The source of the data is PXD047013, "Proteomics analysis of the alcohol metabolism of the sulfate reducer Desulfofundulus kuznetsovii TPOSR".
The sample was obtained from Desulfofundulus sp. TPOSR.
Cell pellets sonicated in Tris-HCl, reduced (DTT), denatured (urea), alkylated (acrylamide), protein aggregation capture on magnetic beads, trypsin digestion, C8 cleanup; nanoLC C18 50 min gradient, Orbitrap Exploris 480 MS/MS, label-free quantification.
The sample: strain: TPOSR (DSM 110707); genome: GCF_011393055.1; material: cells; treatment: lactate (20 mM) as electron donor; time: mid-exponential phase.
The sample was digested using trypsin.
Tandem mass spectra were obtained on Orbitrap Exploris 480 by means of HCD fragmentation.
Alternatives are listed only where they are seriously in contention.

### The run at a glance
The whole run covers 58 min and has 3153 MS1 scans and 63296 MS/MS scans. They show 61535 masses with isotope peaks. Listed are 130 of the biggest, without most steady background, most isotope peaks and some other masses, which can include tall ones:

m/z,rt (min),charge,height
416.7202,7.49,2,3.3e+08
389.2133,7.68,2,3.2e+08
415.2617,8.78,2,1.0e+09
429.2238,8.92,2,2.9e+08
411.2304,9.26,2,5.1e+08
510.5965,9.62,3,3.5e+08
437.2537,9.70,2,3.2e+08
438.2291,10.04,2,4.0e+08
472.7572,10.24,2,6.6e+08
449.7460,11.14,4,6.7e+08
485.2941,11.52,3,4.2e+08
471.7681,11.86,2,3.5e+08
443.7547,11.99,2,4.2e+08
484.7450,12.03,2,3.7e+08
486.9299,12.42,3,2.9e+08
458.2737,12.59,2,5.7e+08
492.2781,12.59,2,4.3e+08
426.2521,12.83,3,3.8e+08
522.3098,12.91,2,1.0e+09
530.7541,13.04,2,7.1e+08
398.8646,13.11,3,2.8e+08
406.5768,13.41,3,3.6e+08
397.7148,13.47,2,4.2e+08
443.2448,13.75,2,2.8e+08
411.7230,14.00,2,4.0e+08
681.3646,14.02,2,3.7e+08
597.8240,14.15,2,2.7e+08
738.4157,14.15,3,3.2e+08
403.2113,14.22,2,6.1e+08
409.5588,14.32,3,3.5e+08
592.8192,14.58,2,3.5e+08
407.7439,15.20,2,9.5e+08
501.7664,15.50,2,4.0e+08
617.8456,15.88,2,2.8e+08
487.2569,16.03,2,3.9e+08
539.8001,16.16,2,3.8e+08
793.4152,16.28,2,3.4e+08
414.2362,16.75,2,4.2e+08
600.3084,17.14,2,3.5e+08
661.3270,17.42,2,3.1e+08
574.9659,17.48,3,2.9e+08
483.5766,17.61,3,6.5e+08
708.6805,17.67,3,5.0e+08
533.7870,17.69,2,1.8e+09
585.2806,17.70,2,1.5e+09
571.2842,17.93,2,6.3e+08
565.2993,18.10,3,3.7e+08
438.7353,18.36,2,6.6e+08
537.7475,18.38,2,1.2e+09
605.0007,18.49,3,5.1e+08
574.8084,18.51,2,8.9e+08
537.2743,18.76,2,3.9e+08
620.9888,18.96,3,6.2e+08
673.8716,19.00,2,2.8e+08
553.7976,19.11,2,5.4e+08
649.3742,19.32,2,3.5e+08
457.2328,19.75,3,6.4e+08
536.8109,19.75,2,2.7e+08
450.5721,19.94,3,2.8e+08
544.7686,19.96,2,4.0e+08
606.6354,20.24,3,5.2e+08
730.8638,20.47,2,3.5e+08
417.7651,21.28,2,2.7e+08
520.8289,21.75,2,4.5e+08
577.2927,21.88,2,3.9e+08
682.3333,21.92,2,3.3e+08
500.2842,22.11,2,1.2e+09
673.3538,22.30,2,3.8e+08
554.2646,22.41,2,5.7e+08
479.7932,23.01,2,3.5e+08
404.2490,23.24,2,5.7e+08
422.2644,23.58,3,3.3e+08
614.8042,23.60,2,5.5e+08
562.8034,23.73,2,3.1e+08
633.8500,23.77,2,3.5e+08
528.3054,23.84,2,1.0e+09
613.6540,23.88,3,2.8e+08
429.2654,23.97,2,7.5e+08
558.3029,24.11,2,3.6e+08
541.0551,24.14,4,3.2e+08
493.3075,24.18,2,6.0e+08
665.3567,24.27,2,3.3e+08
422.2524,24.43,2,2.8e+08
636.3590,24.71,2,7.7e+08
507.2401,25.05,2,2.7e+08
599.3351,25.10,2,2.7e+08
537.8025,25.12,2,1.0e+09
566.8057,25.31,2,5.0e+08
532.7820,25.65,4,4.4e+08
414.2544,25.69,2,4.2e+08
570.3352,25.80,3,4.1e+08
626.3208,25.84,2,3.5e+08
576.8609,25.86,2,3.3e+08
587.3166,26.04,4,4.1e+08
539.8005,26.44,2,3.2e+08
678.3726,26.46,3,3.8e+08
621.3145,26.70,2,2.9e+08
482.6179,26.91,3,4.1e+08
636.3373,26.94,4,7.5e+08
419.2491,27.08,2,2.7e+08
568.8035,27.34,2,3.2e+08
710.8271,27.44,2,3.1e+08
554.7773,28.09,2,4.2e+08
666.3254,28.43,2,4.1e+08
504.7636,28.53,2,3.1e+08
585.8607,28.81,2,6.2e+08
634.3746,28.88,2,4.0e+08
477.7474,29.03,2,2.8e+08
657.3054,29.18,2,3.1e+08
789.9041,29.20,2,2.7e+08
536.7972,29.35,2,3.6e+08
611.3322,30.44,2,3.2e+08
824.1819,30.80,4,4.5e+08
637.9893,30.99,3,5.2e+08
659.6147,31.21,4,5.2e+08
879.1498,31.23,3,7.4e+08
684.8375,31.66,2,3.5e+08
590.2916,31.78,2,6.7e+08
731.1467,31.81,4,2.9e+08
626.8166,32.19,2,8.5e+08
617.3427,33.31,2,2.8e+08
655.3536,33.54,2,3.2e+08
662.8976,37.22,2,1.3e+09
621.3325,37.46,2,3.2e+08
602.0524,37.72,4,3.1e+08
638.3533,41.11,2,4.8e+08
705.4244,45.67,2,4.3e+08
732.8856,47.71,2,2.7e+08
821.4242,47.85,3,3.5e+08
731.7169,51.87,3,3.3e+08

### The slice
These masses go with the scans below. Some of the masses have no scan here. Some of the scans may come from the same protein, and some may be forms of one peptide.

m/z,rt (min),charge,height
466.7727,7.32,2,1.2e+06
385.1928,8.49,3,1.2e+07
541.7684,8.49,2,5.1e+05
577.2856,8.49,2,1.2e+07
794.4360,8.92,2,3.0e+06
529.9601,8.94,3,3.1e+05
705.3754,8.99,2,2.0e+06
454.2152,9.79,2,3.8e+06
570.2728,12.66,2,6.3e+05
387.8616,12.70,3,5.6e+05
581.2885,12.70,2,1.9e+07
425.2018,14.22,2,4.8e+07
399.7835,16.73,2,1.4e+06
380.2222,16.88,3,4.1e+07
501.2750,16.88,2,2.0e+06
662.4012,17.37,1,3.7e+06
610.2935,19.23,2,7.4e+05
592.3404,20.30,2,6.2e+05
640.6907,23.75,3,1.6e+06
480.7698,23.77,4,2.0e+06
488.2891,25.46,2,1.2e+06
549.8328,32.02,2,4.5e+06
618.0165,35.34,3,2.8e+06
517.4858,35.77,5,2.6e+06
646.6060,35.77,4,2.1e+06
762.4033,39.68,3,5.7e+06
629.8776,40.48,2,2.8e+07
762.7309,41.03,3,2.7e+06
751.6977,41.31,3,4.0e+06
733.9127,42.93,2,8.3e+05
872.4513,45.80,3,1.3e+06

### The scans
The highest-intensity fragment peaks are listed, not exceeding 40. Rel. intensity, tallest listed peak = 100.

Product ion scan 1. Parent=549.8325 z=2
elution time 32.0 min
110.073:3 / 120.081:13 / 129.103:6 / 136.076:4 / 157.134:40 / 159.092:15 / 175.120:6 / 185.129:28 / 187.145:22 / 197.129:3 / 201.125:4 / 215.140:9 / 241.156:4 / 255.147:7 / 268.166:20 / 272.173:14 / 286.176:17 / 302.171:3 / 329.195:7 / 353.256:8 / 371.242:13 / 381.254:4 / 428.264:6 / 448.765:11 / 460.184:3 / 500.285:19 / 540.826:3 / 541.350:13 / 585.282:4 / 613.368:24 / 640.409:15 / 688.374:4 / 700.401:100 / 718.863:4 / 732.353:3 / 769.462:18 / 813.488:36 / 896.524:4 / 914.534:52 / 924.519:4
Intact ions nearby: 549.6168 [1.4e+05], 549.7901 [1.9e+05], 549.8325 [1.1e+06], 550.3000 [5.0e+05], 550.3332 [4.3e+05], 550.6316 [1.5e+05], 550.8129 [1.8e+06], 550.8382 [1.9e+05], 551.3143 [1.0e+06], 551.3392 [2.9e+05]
Peak identities: 175.120 (y1 +R); 272.173 (y2 +P); 371.242 (y3 +V); 500.285 (y4 +E); 613.368 (y5 +L); 700.401 (y6 +S); 813.488 (y7 +L); 914.534 (y8 +T); 185.129 (b2 +AL); 286.176 (b3 +T); 255.147 (y2-NH3); 896.524 (y8-H2O); 448.765 (y8-H2O^2); 268.166 (b3-H2O); 381.254 (b4-H2O); 157.134 (a2); 540.826 (precursor-H2O^2); 187.145 (int(LT-CO)); 197.129 (int(VP)); 201.125 (int(LS)); 215.140 (int(LT)); 302.171 (int(TLS))
Leading candidate: ALTLSLEVPR
Confidence: confident

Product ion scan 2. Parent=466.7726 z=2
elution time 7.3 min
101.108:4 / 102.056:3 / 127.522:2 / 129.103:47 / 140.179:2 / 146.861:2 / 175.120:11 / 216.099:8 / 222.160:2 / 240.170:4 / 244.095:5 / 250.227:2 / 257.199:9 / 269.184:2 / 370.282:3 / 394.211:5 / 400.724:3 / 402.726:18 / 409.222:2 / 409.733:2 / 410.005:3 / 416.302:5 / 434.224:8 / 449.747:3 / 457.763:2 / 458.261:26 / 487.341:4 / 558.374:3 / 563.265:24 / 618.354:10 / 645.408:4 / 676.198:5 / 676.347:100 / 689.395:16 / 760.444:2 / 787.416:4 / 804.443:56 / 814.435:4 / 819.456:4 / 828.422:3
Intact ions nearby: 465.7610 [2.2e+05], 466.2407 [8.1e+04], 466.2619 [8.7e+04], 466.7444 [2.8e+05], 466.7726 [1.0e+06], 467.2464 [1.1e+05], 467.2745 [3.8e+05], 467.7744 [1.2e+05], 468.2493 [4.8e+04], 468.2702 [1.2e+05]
Peak identities: 175.120 (y1 +R); 434.224 (y3 +QM); 563.265 (y4 +E); 676.347 (y5 +L); 804.443 (y6 +K); 402.726 (y6^2); 257.199 (b2 +KK); 370.282 (b3 +L); 787.416 (y6-NH3); 394.211 (y6-NH3^2); 240.170 (b2-NH3); 101.108 (a1); 457.763 (precursor-H2O^2); 458.261 (precursor-NH3^2); 102.056 (E immonium)
Leading candidate: KKLEQMR
Confidence: confident

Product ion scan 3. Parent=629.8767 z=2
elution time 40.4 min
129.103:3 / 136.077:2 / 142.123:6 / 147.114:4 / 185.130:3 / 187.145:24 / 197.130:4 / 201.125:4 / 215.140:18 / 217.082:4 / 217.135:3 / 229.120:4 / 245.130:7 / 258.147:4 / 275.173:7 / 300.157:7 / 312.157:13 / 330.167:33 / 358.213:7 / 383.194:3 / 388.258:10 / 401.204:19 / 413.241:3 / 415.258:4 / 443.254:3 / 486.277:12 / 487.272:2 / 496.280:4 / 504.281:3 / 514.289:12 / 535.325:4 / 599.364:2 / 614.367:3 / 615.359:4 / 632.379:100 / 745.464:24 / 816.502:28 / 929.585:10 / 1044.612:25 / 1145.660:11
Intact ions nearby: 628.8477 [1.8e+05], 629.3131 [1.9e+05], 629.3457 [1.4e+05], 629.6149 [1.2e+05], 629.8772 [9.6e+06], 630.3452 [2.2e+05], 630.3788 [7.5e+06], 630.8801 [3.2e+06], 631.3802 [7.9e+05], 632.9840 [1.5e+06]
Peak identities: 147.114 (y1 +K); 275.173 (y2 +Q); 388.258 (y3 +L); 535.325 (y4 +F); 632.379 (y5 +P); 745.464 (y6 +I); 816.502 (y7 +A); 929.585 (y8 +L); 1044.612 (y9 +D); 1145.660 (y10 +T); 215.140 (b2 +IT); 330.167 (b3 +D); 443.254 (b4 +L); 514.289 (b5 +A); 129.103 (y1-H2O); 258.147 (y2-NH3); 615.359 (y5-NH3); 197.130 (b2-H2O); 312.157 (b3-H2O); 496.280 (b5-H2O); 187.145 (a2); 415.258 (a4); 185.130 (int(LA)); 201.125 (int(DL-CO)); 217.082 (int(TD)); 217.135 (int(PF-CO)); 229.120 (int(DL)); 245.130 (int(PF)); 300.157 (int(DLA)); 358.213 (int(IPF)); 401.204 (int(TDLA)); 413.241 (int(DLAI))
Leading candidate: ITDLAIPFLQK
Confidence: confident

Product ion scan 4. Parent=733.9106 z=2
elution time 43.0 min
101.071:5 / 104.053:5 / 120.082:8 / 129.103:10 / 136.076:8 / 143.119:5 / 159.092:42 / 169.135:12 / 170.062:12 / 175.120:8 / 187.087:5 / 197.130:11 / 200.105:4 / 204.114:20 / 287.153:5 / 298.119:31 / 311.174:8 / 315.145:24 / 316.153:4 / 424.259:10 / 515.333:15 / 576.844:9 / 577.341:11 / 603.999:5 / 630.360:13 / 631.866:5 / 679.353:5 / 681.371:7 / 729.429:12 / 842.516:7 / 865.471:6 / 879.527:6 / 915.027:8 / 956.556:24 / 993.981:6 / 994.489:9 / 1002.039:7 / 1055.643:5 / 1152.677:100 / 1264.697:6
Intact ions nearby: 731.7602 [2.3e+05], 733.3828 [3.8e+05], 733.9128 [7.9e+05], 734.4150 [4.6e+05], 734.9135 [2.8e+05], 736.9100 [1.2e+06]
Peak identities: 175.120 (y1 +R); 515.333 (y4 +IIN); 630.360 (y5 +D); 729.429 (y6 +V); 842.516 (y7 +L); 956.556 (y8 +N); 1152.677 (y10 +PV); 576.844 (y10^2); 315.145 (b2 +WQ); 631.866 (y11-H2O^2); 298.119 (b2-NH3); 287.153 (a2); 169.135 (int(PV-CO)); 197.130 (int(PV)); 311.174 (int(PVN)); 424.259 (int(PVNL)); 101.071 (Q immonium); 159.092 (W immonium); 577.341 (y10^2+i)
Leading candidate: WQPVNLVDIINR
Confidence: confident

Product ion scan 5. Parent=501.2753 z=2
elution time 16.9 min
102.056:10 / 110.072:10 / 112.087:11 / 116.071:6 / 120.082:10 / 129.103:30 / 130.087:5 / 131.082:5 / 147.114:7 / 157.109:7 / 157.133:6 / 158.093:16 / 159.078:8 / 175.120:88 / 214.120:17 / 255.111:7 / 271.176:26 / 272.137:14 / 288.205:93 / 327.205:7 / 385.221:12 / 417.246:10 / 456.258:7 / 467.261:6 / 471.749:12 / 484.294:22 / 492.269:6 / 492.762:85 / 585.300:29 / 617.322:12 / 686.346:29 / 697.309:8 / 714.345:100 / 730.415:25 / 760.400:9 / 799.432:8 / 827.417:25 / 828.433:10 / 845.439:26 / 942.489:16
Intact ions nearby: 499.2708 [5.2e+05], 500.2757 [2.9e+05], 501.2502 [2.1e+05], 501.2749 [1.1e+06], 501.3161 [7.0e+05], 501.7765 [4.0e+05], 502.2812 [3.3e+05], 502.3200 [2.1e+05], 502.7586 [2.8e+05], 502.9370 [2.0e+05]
Peak identities: 175.120 (y1 +R); 288.205 (y2 +I); 417.246 (y3 +E); 617.322 (y5 +AE); 845.439 (y7 +EV); 385.221 (b3 +REV); 456.258 (b4 +A); 585.300 (b5 +E); 714.345 (b6 +E); 157.109 (y1-H2O); 158.093 (y1-NH3); 271.176 (y2-NH3); 697.309 (b6-NH3); 686.346 (a6); 492.269 (precursor-H2O^2); 492.762 (precursor-NH3^2); 102.056 (E immonium); 112.087 (R-NH3 immonium)
Leading candidate: REVAEEIR
Confidence: confident

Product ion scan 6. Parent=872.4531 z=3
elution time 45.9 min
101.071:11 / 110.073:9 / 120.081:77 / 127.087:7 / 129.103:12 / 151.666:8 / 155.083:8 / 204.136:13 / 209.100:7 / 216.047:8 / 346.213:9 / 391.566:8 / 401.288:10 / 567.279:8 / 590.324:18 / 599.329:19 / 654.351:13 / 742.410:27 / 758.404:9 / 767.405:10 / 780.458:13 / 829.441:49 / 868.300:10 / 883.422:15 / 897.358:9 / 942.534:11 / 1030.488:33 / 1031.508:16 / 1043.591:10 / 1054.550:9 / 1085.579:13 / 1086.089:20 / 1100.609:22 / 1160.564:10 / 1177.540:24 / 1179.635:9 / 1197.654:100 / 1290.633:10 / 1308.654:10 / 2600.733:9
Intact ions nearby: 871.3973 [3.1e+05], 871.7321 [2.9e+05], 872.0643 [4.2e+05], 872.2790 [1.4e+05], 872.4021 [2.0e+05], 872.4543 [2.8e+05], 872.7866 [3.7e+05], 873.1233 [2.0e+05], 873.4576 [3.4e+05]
Peak identities: 401.288 (y3 +LIR); 742.410 (y6 +PED); 829.441 (y7 +S); 942.534 (y8 +I); 1043.591 (y9 +T); 1100.609 (y10 +G); 1197.654 (y11 +P); 599.329 (y11^2); 567.279 (b6); 883.422 (b9 +TTN); 1030.488 (b10 +F); 1177.540 (b11 +F); 1290.633 (b12 +I); 1179.635 (y11-H2O); 590.324 (y11-H2O^2); 654.351 (y12-H2O^2); 127.087 (int(PG-CO)); 155.083 (int(PG)); 101.071 (Q immonium); 120.081 (F immonium)
Leading candidate: SPPEVGTTNFFIQPGTISPEDLIR
Confidence: confident

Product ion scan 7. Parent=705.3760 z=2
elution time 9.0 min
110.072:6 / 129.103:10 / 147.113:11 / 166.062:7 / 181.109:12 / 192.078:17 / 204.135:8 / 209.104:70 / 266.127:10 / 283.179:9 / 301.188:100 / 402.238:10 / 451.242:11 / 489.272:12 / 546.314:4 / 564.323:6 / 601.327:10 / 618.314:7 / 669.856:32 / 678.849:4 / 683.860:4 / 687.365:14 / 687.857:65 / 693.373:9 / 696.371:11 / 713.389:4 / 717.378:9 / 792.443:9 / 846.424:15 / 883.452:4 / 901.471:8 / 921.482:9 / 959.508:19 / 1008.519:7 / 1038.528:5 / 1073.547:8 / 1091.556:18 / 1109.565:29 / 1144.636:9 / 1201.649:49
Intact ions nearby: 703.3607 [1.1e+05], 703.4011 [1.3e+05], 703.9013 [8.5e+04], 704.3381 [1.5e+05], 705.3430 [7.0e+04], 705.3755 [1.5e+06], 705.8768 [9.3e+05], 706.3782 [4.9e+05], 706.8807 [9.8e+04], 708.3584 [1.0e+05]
Peak identities: 147.113 (y1 +K); 204.135 (y2 +G); 301.188 (y3 +P); 402.238 (y4 +T); 489.272 (y5 +S); 618.314 (y6 +E); 717.378 (y7 +V); 846.424 (y8 +E); 959.508 (y9 +I); 1144.636 (y11 +GK); 1201.649 (y12 +G); 601.327 (y12^2); 669.856 (y13^2 +H); 209.104 (b2 +AH); 266.127 (b3 +G); 451.242 (b5 +GK); 564.323 (b6 +I); 693.373 (b7 +E); 792.443 (b8 +V); 921.482 (b9 +E); 1008.519 (b10 +S); 1109.565 (b11 +T); 129.103 (y1-H2O); 283.179 (y3-H2O); 546.314 (b6-H2O); 1091.556 (b11-H2O); 181.109 (a2); 696.371 (precursor-H2O^2); 110.072 (H immonium)
Leading candidate: AHGGKIEVESTPGK
Confidence: confident

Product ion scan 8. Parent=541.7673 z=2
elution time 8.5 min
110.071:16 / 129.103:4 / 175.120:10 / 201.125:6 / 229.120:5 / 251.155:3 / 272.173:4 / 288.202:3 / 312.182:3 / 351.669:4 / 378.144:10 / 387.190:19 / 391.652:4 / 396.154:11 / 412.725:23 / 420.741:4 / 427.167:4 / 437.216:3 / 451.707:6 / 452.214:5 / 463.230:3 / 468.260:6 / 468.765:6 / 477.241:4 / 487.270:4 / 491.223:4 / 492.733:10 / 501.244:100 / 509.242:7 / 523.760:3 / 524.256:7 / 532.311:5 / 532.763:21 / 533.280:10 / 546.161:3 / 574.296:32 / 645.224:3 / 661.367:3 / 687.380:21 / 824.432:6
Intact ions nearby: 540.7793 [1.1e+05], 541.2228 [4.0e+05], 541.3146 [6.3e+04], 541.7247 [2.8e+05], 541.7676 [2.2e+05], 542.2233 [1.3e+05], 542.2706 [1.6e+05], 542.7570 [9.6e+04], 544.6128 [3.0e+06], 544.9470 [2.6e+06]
Peak identities: 175.120 (y1 +R); 272.173 (y2 +P); 487.270 (y4 +NT); 574.296 (y5 +S); 687.380 (y6 +L); 824.432 (y7 +H); 412.725 (y7^2); 477.241 (y8^2 +E); 396.154 (b3 +EEH); 509.242 (b4 +L); 378.144 (b3-H2O); 491.223 (b4-H2O); 532.763 (precursor-H2O^2); 201.125 (int(LS)); 110.071 (H immonium)
Leading candidate: EEHLSNTPR
Confidence: confident

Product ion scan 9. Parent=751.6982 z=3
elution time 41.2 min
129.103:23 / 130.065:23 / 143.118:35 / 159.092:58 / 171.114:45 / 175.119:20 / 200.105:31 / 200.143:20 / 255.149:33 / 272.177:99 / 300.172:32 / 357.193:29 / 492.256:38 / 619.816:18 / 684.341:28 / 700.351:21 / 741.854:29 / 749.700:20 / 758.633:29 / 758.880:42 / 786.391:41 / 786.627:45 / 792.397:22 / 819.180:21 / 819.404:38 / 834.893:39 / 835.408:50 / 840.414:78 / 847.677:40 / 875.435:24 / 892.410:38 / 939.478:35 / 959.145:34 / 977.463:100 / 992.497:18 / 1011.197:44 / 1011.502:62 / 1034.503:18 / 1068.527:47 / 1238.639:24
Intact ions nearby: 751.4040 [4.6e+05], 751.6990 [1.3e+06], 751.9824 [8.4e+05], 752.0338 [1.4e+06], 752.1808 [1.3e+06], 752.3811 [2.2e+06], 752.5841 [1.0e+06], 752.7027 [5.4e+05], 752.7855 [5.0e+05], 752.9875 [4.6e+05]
Peak identities: 175.119 (y1 +R); 492.256 (y4 +GPY); 840.414 (y8); 939.478 (y9 +V); 1068.527 (y10 +E); 1238.639 (y12 +GI); 619.816 (y12^2); 684.341 (y13^2 +E); 741.854 (y14^2 +D); 834.893 (y15^2 +W); 892.410 (y16^2 +D); 977.463 (y18^2 +GL); 300.172 (b2 +WL); 357.193 (b3 +G); 272.177 (a2); 143.118 (int(LG-CO)); 171.114 (int(LG)); 159.092 (W immonium)
Leading candidate: WLGLDWDEGIEVGGPHGPYR
Confidence: confident

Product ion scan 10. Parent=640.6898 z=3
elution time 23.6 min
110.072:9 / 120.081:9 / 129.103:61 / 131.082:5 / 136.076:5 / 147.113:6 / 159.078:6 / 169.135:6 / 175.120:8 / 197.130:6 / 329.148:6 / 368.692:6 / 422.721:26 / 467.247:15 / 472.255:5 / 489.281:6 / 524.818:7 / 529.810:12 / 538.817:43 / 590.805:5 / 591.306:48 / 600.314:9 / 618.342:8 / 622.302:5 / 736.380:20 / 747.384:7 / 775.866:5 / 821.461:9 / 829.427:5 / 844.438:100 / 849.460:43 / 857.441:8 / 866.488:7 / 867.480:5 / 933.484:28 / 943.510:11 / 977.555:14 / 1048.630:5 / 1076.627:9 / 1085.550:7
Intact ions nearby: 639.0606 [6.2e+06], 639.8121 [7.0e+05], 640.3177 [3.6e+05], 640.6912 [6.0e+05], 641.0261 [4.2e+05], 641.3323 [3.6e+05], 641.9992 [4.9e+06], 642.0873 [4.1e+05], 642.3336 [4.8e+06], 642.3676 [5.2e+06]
Peak identities: 175.120 (y1 +R); 618.342 (y5); 747.384 (y6 +E); 844.438 (y7 +P); 422.721 (y7^2); 943.510 (y8 +V); 472.255 (y8^2); 736.380 (b6); 368.692 (b6^2); 849.460 (b7 +L); 977.555 (b8 +K); 489.281 (b8^2); 1076.627 (b9 +V); 538.817 (b9^2); 529.810 (b9-H2O^2); 1048.630 (a9); 169.135 (int(VP-CO)); 197.130 (int(VP)); 110.072 (H immonium)
Leading candidate: RHLEEALKVPEMIQAR
Confidence: fairly confident

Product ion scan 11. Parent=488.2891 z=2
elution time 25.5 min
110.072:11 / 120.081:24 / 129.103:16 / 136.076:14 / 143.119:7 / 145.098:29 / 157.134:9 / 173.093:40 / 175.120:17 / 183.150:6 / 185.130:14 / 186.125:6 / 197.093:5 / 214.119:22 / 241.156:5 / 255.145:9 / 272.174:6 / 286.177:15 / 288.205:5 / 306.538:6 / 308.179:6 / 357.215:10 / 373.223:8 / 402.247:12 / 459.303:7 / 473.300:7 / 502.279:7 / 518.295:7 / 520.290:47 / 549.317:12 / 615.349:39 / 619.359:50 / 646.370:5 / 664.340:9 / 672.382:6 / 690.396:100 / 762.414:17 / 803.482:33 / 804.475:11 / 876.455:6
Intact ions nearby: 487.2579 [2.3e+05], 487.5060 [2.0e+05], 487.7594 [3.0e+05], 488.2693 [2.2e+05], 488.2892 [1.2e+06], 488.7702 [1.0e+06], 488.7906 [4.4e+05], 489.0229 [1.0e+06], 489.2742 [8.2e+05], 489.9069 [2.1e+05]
Peak identities: 175.120 (y1 +R); 272.174 (y2 +P); 373.223 (y3 +T); 520.290 (y4 +F); 619.359 (y5 +V); 690.396 (y6 +A); 803.482 (y7 +I); 402.247 (y7^2); 173.093 (b2 +TA); 286.177 (b3 +I); 357.215 (b4 +A); 255.145 (y2-NH3); 502.279 (y4-H2O); 672.382 (y6-H2O); 145.098 (a2); 157.134 (int(AI-CO)); 185.130 (int(AI)); 120.081 (F immonium)
Leading candidate: TAIAVFTPR
Confidence: confident

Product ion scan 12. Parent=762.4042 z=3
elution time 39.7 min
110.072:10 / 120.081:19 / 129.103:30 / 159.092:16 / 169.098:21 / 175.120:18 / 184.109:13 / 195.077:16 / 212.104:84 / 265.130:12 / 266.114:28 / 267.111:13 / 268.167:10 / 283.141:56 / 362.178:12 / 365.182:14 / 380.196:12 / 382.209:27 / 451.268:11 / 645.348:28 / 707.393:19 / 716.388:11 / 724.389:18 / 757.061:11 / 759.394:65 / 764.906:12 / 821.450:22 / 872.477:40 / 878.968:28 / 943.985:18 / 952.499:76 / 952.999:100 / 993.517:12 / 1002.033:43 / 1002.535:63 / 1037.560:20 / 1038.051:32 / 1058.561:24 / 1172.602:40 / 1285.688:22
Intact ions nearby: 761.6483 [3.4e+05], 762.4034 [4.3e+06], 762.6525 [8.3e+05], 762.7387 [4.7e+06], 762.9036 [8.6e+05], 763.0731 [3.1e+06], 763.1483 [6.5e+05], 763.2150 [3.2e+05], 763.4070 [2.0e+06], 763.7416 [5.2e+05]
Peak identities: 175.120 (y1 +R); 451.268 (y3 +YI); 645.348 (y5 +GH); 759.394 (y6 +N); 380.196 (y6^2); 872.477 (y7 +L); 1058.561 (y8 +W); 1172.602 (y9 +N); 1285.688 (y10 +L); 707.393 (y11^2 +K); 764.906 (y12^2 +D); 821.450 (y13^2 +L); 878.968 (y14^2 +D); 952.499 (y15^2 +F); 1002.033 (y16^2 +V); 1037.560 (y17^2 +A); 724.389 (y18^3 +P); 212.104 (b2 +NP); 283.141 (b3 +A); 382.209 (b4 +V); 943.985 (y15-NH3^2); 993.517 (y16-NH3^2); 195.077 (b2-NH3); 265.130 (b3-H2O); 266.114 (b3-NH3); 365.182 (b4-NH3); 184.109 (a2); 169.098 (int(PA)); 268.167 (int(PAV)); 110.072 (H immonium); 120.081 (F immonium); 159.092 (W immonium); 952.999 (y15^2+i); 1002.535 (y16^2+i)
Leading candidate: NPAVFDLDKLNWLNGHYIR
Confidence: confident

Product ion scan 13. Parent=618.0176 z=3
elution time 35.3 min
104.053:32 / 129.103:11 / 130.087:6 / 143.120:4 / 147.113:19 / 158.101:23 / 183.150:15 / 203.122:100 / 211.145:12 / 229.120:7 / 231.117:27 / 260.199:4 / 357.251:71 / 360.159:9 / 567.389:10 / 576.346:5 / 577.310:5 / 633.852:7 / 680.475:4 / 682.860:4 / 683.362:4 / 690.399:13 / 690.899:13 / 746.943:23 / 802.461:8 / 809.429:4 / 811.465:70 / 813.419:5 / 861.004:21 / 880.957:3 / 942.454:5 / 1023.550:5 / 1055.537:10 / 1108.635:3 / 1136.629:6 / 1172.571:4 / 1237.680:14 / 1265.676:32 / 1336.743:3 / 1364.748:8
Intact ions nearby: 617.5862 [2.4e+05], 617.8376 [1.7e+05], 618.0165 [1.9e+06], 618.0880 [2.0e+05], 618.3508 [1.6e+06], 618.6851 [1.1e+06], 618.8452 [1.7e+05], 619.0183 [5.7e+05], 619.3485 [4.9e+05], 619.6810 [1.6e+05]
Peak identities: 147.113 (y1 +K); 260.199 (y2 +I); 357.251 (y3 +P); 567.389 (y5 +PI); 680.475 (y6 +L); 576.346 (y10^2); 690.399 (y12^2 +LD); 746.943 (y13^2 +L); 811.465 (y14^2 +E); 861.004 (y15^2 +V); 231.117 (b2 +MV); 360.159 (b3 +E); 1172.571 (b10); 129.103 (y1-H2O); 130.087 (y1-NH3); 802.461 (y14-H2O^2); 203.122 (a2); 183.150 (int(LP-CO)); 211.145 (int(LP)); 229.120 (int(VE)); 104.053 (M immonium); 690.899 (y12^2+i)
Leading candidate: MVELLDRGEELPIPIK
Confidence: confident

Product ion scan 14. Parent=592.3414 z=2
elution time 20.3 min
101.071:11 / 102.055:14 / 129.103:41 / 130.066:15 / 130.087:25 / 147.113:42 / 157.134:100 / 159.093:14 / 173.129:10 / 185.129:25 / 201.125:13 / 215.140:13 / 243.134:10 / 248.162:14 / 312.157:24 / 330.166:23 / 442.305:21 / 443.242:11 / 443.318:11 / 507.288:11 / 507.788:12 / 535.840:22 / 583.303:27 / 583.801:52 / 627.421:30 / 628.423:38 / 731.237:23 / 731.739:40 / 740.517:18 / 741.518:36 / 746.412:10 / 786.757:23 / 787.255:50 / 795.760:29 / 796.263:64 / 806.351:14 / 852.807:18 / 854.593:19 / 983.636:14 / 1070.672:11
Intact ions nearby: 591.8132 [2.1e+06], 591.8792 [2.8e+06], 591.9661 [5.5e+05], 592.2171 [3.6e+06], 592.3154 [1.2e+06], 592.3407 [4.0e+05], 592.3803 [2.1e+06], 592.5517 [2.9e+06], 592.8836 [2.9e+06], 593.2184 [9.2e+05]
Peak identities: 147.113 (y1 +K); 746.412 (y7); 507.288 (y10^2 +PGL); 129.103 (y1-H2O); 130.087 (y1-NH3); 101.071 (Q immonium); 102.055 (E immonium); 507.788 (y10^2+i)
Leading candidate: LGPGLTAEAVQK
Confidence: leaning

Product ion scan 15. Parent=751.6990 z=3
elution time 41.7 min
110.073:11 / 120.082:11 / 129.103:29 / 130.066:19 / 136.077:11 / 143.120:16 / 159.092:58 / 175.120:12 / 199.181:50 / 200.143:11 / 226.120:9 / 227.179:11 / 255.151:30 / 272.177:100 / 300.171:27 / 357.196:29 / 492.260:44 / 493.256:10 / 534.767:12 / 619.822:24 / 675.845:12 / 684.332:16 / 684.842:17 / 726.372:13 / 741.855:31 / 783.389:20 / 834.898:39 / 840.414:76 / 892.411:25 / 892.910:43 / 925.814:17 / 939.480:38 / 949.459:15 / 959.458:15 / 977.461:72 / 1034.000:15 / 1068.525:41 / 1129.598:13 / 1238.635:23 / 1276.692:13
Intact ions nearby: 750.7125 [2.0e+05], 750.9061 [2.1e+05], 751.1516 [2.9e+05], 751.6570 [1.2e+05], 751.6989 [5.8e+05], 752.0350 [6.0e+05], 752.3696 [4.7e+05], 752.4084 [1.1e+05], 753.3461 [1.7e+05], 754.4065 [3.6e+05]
Same precursor as scan 9. Recurring here: scan 9's y10, y12, y12^2, y13^2, y14^2, y15^2, y16^2 and y18^2.
Peak identities: 175.120 (y1 +R); 492.260 (y4 +GPY); 726.372 (y6 +PH); 783.389 (y7 +G); 840.414 (y8 +G); 939.480 (y9 +V); 1068.525 (y10 +E); 534.767 (y10^2); 1238.635 (y12 +GI); 619.822 (y12^2); 684.332 (y13^2 +E); 741.855 (y14^2 +D); 834.898 (y15^2 +W); 892.411 (y16^2 +D); 977.461 (y18^2 +GL); 1034.000 (y19^2 +L); 300.171 (b2 +WL); 357.196 (b3 +G); 949.459 (b18-H2O^2); 272.177 (a2); 110.073 (H immonium); 136.077 (Y immonium); 159.092 (W immonium); 892.910 (y16^2+i)
Leading candidate: WLGLDWDEGIEVGGPHGPYR
Confidence: confident

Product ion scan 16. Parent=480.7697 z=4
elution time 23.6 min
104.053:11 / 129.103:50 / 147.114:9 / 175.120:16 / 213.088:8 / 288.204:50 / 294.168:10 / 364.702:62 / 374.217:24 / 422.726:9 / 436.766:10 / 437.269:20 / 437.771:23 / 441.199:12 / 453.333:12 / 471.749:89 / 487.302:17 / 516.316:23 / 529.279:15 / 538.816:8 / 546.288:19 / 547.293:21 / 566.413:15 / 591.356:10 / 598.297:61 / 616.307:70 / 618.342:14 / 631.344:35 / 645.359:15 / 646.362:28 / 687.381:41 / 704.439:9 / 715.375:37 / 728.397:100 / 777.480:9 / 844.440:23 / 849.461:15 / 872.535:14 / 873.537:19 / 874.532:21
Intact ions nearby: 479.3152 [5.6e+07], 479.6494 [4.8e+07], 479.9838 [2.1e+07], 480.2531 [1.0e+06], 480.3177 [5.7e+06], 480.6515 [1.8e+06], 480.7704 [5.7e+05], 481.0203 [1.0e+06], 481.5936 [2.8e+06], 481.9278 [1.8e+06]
Same neutral mass as scan 10, in a different charge state and at about the same time. Shared peaks include that scan's b7, b9^2, y1, y5, y7 and y7^2.
Peak identities: 175.120 (y1 +R); 374.217 (y3 +QA); 487.302 (y4 +I); 618.342 (y5 +M); 844.440 (y7 +PE); 422.726 (y7^2); 294.168 (b2 +RH); 849.461 (b7); 538.816 (b9^2 +KV); 104.053 (M immonium)
Leading candidate: RHLEEALKVPEMIQAR
Confidence: fairly confident

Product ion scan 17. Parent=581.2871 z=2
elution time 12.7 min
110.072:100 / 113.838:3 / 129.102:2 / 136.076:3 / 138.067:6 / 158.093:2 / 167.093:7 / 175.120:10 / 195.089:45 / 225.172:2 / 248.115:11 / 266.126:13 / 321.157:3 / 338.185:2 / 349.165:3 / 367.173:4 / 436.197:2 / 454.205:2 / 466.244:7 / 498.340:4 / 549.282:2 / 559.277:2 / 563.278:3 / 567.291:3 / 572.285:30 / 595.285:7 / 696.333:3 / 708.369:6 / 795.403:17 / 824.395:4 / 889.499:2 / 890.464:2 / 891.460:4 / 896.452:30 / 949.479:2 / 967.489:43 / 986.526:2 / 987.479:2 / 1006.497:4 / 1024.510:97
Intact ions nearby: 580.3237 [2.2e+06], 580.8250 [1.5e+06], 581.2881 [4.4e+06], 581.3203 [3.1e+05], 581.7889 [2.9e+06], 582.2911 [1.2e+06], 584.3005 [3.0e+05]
Peak identities: 175.120 (y1 +R); 338.185 (y2 +Y); 466.244 (y3 +Q); 595.285 (y4 +E); 708.369 (y5 +I); 795.403 (y6 +S); 896.452 (y7 +T); 967.489 (y8 +A); 1024.510 (y9 +G); 195.089 (b2 +HG); 266.126 (b3 +A); 367.173 (b4 +T); 454.205 (b5 +S); 567.291 (b6 +I); 696.333 (b7 +E); 824.395 (b8 +Q); 158.093 (y1-NH3); 321.157 (y2-NH3); 949.479 (y8-H2O); 1006.497 (y9-H2O); 248.115 (b3-H2O); 349.165 (b4-H2O); 436.197 (b5-H2O); 549.282 (b6-H2O); 167.093 (a2); 572.285 (precursor-H2O^2); 110.072 (H immonium); 136.076 (Y immonium)
Leading candidate: HGATSIEQYR
Confidence: confident

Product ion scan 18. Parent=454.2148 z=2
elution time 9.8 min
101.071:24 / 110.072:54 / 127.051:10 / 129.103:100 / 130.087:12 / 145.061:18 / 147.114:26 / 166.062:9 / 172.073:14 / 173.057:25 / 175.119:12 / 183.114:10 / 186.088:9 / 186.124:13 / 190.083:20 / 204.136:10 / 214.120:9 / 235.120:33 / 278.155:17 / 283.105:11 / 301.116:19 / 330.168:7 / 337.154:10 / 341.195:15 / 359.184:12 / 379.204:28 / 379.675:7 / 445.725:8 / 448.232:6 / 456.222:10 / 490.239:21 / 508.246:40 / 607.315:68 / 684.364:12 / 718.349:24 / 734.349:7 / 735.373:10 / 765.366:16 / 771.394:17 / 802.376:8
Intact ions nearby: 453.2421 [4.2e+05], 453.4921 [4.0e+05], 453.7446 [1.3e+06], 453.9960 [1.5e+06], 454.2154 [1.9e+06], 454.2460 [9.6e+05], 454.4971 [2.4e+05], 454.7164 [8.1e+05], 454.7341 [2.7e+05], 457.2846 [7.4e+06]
Peak identities: 147.114 (y1 +K); 278.155 (y2 +M); 379.204 (y3 +T); 508.246 (y4 +E); 607.315 (y5 +V); 735.373 (y6 +Q); 173.057 (b2 +DG); 301.116 (b3 +Q); 129.103 (y1-H2O); 130.087 (y1-NH3); 490.239 (y4-H2O); 718.349 (y6-NH3); 359.184 (y6-H2O^2); 283.105 (b3-H2O); 145.061 (a2); 186.088 (int(GQ)); 330.168 (int(VET)); 101.071 (Q immonium)
Leading candidate: DGQVETMK
Confidence: confident

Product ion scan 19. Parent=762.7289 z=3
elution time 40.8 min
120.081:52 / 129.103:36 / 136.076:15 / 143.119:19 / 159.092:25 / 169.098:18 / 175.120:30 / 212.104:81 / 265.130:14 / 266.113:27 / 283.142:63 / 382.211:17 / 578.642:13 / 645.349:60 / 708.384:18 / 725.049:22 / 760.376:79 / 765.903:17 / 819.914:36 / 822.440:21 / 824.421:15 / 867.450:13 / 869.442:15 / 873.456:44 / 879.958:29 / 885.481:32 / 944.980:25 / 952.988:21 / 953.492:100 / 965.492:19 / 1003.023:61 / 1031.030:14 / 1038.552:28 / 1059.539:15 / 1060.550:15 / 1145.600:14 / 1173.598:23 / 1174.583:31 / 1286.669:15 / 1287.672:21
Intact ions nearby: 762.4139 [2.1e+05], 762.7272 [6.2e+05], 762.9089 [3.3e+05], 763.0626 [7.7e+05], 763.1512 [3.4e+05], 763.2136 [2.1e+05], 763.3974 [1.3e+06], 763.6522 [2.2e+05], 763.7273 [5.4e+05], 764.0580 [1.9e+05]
Relative to scan 12, the neutral mass is about 0.97 Da heavier. The peaks in common include that scan's b2, b3, b4, y1 and y5. Moved by the same mass, divided by the ion's charge: scan 12's y6 to 760.376, y7 to 873.456, y8 to 1059.539, y10 to 1286.669, y15^2 to 952.988.
Peak identities: 175.120 (y1 +R); 645.349 (y5); 760.376 (y6 +N(deam)); 873.456 (y7 +L); 1059.539 (y8 +W); 1286.669 (y10 +LN); 952.988 (y15^2); 212.104 (b2 +NP); 283.142 (b3 +A); 382.211 (b4 +V); 265.130 (b3-H2O); 266.113 (b3-NH3); 169.098 (int(PA)); 120.081 (F immonium); 136.076 (Y immonium); 159.092 (W immonium); 1060.550 (y8+i); 1287.672 (y10+i)
Leading candidate: NPAVFDLDKLNWLN(deam)GHYIR
Confidence: confident

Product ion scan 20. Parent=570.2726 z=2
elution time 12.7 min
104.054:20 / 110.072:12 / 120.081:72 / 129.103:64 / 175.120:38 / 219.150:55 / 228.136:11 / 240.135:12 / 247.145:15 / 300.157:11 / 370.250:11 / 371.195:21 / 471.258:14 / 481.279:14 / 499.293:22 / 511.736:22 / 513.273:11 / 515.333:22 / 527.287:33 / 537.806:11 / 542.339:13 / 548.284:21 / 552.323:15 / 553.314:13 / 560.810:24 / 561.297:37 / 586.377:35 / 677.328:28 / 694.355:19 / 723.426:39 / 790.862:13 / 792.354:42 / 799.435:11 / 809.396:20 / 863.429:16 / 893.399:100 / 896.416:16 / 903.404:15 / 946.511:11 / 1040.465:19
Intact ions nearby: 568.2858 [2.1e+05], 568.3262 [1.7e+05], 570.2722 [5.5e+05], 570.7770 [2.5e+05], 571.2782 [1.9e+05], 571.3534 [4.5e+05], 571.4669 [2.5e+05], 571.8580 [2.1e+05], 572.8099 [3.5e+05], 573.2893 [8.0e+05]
Peak identities: 175.120 (y1 +R); 548.284 (y5); 677.328 (y6 +E); 792.354 (y7 +D); 893.399 (y8 +T); 1040.465 (y9 +F); 247.145 (b2 +VF); 511.736 (y9-H2O^2); 219.150 (a2); 120.081 (F immonium)
Leading candidate: VFTDETNGTR
Confidence: confident

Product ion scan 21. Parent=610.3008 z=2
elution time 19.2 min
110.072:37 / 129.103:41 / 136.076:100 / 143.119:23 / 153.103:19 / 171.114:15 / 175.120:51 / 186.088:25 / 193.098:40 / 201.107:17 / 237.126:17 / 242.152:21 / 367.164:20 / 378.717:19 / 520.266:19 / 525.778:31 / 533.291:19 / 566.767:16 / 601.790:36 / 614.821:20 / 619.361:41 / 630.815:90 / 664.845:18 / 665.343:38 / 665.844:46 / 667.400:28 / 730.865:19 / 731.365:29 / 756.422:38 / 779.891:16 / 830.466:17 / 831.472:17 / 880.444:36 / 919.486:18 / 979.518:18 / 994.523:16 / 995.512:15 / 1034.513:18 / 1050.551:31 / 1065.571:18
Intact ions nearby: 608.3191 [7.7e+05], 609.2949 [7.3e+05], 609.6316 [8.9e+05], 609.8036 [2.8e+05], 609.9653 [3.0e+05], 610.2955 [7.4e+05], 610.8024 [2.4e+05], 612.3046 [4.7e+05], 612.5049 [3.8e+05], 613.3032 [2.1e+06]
Peak identities: 175.120 (y1 +R); 619.361 (y5); 756.422 (y6 +H); 378.717 (y6^2); 919.486 (y7 +Y); 1034.513 (y8 +D); 186.088 (b2 +NA); 601.790 (precursor-NH3^2); 110.072 (H immonium); 136.076 (Y immonium)
Leading candidate: NADYHTVLMR
Confidence: confident

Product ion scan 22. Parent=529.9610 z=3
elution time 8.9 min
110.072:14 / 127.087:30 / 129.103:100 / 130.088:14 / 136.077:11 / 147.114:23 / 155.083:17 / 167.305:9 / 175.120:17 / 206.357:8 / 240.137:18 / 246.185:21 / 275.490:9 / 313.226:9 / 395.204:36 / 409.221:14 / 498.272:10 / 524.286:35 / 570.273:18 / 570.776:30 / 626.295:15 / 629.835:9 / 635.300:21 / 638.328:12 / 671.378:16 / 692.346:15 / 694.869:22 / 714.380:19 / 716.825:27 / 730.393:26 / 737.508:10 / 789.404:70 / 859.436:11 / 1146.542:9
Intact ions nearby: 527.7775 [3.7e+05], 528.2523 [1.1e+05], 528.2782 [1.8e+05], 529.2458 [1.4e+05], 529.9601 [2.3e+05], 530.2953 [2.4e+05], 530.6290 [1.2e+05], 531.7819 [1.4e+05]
Peak identities: 147.114 (y1 +K); 246.185 (y2 +V); 692.346 (y6); 789.404 (y7 +P); 395.204 (y7^2); 638.328 (y11^2); 694.869 (y12^2 +L); 730.393 (y13^2 +A); 313.226 (b3 +KAL); 671.378 (b6 +ETQ); 129.103 (y1-H2O); 130.088 (y1-NH3); 524.286 (precursor-NH3^3)
Leading candidate: KALETQKPTSEEVK
Confidence: confident

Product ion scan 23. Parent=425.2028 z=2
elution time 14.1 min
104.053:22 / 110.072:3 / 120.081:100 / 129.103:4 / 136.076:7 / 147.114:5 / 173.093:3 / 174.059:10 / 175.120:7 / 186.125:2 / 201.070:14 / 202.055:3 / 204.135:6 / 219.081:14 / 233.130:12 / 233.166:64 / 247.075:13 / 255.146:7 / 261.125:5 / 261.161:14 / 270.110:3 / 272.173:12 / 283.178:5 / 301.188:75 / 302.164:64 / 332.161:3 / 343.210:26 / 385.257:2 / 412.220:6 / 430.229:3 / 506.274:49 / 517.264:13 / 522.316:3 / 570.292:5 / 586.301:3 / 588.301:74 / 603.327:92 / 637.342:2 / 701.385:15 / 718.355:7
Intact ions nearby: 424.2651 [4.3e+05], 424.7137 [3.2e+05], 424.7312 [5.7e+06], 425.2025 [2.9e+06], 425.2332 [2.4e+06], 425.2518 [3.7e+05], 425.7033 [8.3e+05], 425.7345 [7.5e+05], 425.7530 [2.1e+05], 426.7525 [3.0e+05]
Peak identities: 175.120 (y1 +R); 272.173 (y2 +P); 343.210 (y3 +A); 506.274 (y4 +Y); 603.327 (y5 +P); 302.164 (y5^2); 718.355 (y6 +D); 247.075 (b2 +MD); 255.146 (y2-NH3); 586.301 (y5-NH3); 219.081 (a2); 233.130 (int(PY-CO)); 261.125 (int(PY)); 332.161 (int(PYA)); 104.053 (M immonium); 136.076 (Y immonium)
Leading candidate: MDPYAPR
Confidence: confident

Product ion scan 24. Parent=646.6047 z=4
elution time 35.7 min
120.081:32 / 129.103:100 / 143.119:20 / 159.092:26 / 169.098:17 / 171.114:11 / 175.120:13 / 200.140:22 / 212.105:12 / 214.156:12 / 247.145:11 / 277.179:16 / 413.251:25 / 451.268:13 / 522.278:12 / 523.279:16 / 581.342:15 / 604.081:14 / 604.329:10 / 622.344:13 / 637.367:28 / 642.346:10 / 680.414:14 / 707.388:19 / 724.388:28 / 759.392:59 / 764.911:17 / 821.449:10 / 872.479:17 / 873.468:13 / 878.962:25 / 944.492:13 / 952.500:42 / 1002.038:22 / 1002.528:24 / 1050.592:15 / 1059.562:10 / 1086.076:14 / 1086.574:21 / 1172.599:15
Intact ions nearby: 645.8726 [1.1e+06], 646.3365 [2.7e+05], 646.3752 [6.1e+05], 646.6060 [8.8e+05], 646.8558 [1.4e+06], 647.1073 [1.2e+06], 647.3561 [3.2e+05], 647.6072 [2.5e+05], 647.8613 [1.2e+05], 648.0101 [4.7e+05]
Relative to scan 12, this peptide measures about 298.20 Da heavier. The peaks in common include scan 12's y9, y11^2, y12^2, y13^2, y14^2, y15^2, y16^2 and y18^3. Moved by the same mass: that scan's b3 to 581.342 (b6 here), b4 to 680.414 (b7 here).
Peak identities: 175.120 (y1 +R); 451.268 (y3 +YI); 759.392 (y6 +NGH); 872.479 (y7 +L); 1172.599 (y9 +NW); 707.388 (y11^2 +KL); 764.911 (y12^2 +D); 821.449 (y13^2 +L); 878.962 (y14^2 +D); 952.500 (y15^2 +F); 1002.038 (y16^2 +V); 1086.076 (y18^2 +PA); 724.388 (y18^3); 604.081 (y20^4 +KN); 171.114 (b2 +VA); 413.251 (b4 +KN); 581.342 (b6 +PA); 680.414 (b7 +V); 247.145 (b5-NH3^2); 143.119 (a2); 642.346 (precursor-NH3^4); 169.098 (int(PA)); 200.140 (int(AK)); 212.105 (int(NP)); 120.081 (F immonium); 159.092 (W immonium); 604.329 (y20^4+i); 1086.574 (y18^2+i)
Leading candidate: VAKNPAVFDLDKLNWLNGHYIR
Confidence: confident

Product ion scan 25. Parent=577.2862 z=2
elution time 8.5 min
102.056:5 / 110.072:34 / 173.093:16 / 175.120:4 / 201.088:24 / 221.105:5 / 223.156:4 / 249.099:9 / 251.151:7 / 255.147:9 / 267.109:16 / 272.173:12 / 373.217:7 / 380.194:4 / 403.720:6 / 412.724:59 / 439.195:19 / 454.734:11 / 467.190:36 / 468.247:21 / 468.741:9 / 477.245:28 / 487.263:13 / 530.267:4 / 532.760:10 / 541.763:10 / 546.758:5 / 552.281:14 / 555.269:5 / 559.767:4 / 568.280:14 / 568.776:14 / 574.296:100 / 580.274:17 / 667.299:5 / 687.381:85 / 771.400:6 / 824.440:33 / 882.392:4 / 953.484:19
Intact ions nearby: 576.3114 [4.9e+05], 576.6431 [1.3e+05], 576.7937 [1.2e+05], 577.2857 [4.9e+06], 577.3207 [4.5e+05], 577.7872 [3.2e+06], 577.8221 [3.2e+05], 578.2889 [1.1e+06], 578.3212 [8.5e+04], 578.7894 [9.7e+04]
Compared with scan 8, the neutral mass is about 71.04 Da heavier. The two peak together, so the shorter may have broken off the longer in the ion source. The peaks in common include scan 8's y1, y2, y4, y5, y6, y7, y7^2 and y8^2. Shifted by that mass: scan 8's b3 to 467.190 (b4 here), b4 to 580.274 (b5 here).
Peak identities: 175.120 (y1 +R); 272.173 (y2 +P); 373.217 (y3 +T); 487.263 (y4 +N); 574.296 (y5 +S); 687.381 (y6 +L); 824.440 (y7 +H); 412.724 (y7^2); 953.484 (y8 +E); 477.245 (y8^2); 541.763 (y9^2 +E); 201.088 (b2 +AE); 467.190 (b4 +EH); 580.274 (b5 +L); 882.392 (b8 +SNT); 255.147 (y2-NH3); 403.720 (y7-H2O^2); 532.760 (y9-H2O^2); 173.093 (a2); 439.195 (a4); 552.281 (a5); 568.280 (precursor-H2O^2); 568.776 (precursor-NH3^2); 223.156 (int(HL-CO)); 249.099 (int(EH-H2O)); 251.151 (int(HL)); 267.109 (int(EH)); 380.194 (int(EHL)); 102.056 (E immonium); 110.072 (H immonium)
Leading candidate: AEEHLSNTPR
Confidence: confident

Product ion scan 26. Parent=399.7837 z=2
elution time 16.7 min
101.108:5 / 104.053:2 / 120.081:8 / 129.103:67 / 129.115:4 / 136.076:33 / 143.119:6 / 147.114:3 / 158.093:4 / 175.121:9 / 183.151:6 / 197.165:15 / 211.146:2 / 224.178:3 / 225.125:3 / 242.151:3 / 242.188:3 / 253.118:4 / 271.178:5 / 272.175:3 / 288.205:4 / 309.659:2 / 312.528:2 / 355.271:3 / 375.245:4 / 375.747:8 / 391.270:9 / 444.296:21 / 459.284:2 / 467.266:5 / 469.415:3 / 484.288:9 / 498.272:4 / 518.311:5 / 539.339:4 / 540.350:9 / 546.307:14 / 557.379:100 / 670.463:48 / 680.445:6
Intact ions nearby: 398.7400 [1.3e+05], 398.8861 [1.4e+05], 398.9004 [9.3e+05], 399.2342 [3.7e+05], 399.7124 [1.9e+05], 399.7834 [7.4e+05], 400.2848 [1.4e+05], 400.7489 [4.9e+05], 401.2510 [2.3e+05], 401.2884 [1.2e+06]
Peak identities: 175.121 (y1 +R); 288.205 (y2 +I); 444.296 (y4 +GV); 557.379 (y5 +L); 670.463 (y6 +I); 242.188 (b2 +KI); 355.271 (b3 +L); 158.093 (y1-NH3); 271.178 (y2-NH3); 540.350 (y5-NH3); 224.178 (b2-H2O); 101.108 (a1); 391.270 (precursor-NH3^2); 129.115 (R immonium)
Leading candidate: KILGVIR
Confidence: leaning
Could also be: KIIVGLR, doubtful
Different peptides fit this precursor.

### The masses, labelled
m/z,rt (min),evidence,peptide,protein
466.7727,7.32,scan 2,KKLEQMR,histidine kinase (A0A1M6CFJ7)
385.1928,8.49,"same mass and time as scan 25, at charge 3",AEEHLSNTPR,gltX
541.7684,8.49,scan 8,EEHLSNTPR,gltX
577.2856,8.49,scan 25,AEEHLSNTPR,gltX
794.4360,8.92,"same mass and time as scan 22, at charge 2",KALETQKPTSEEVK,histidine kinase (A0A1M6CFJ7)
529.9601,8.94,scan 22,KALETQKPTSEEVK,histidine kinase (A0A1M6CFJ7)
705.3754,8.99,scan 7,AHGGKIEVESTPGK,histidine kinase (A0A1M6CFJ7)
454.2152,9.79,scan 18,DGQVETMK,PmbA protein (A0A1M6GI57)
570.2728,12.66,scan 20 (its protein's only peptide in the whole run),VFTDETNGTR,histidine kinase (A0A1M6AKQ9) (rests on one peptide)
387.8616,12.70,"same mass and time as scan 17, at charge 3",HGATSIEQYR,gltX
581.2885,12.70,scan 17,HGATSIEQYR,gltX
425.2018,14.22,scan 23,MDPYAPR,Fumarate hydratase subunit beta (A0A1M6BK65)
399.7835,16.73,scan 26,KILGVIR (uncertain),"histidine kinase (A0A1M6CFJ7), if the peptide is right"
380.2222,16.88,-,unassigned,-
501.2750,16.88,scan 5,REVAEEIR,WYL domain-containing protein (A0A6N7ILZ5)
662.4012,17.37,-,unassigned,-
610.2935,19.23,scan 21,NADYHTVLMR,Tetratricopeptide repeat-containing protein (A0A1M6FUH9)
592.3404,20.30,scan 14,LGPGLTAEAVQK (uncertain),"PmbA protein (A0A1M6GI57), if the peptide is right"
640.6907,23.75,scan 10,RHLEEALKVPEMIQAR,Tetratricopeptide repeat-containing protein (A0A1M6FUH9)
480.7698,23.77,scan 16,RHLEEALKVPEMIQAR,Tetratricopeptide repeat-containing protein (A0A1M6FUH9)
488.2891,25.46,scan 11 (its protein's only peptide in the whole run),TAIAVFTPR,"Predicted nucleic acid-binding protein, contains PIN domain (A0A1M6CTL8) (rests on one peptide)"
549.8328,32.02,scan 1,ALTLSLEVPR,histidine kinase (A0A1M6CFJ7)
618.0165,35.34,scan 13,MVELLDRGEELPIPIK,Fumarate hydratase subunit beta (A0A1M6BK65)
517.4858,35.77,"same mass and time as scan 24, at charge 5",VAKNPAVFDLDKLNWLNGHYIR,gltX
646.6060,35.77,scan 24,VAKNPAVFDLDKLNWLNGHYIR,gltX
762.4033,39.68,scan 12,NPAVFDLDKLNWLNGHYIR,gltX
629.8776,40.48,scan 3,ITDLAIPFLQK,a variant or close relative of gltX
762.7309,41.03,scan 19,NPAVFDLDKLNWLN(deam)GHYIR,gltX
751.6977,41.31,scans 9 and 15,WLGLDWDEGIEVGGPHGPYR,gltX
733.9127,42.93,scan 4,WQPVNLVDIINR,histidine kinase (A0A1M6CFJ7)
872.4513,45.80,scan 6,SPPEVGTTNFFIQPGTISPEDLIR,PmbA protein (A0A1M6GI57)

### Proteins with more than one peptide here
- Scans 1, 2, 4, 7 and 22: 5 peptides of histidine kinase (SAMN02745219_00661, A0A1M6CFJ7, Desulfofundulus thermosubterraneus). These scans cover residues 177-190, 229-235, 307-318, 331-340 and 434-447 of its 463 residues. Scan 26 may belong here too.
- Scans 3, 8, 9, 12, 15, 17, 19, 24 and 25: 7 peptides of Glutamate--tRNA ligase (gltX, A0A1M6G3F8, Desulfofundulus thermosubterraneus) or of its close relatives.
- Scans 6 and 18: 2 peptides of PmbA protein (SAMN02745219_01742, A0A1M6GI57, Desulfofundulus thermosubterraneus). These scans cover residues 39-46 and 337-360 of its 446 residues. Scan 14 may belong here too.
- Scans 10, 16 and 21: 2 peptides of Tetratricopeptide repeat-containing protein (SAMN02745219_01555, A0A1M6FUH9, Desulfofundulus thermosubterraneus). These scans cover residues 94-103 and 191-206 of its 310 residues.
- Scans 13 and 23: 2 peptides of Fumarate hydratase subunit beta (SAMN02745219_00423, A0A1M6BK65, Desulfofundulus thermosubterraneus). These scans cover residues 41-56 and 85-91 of its 184 residues.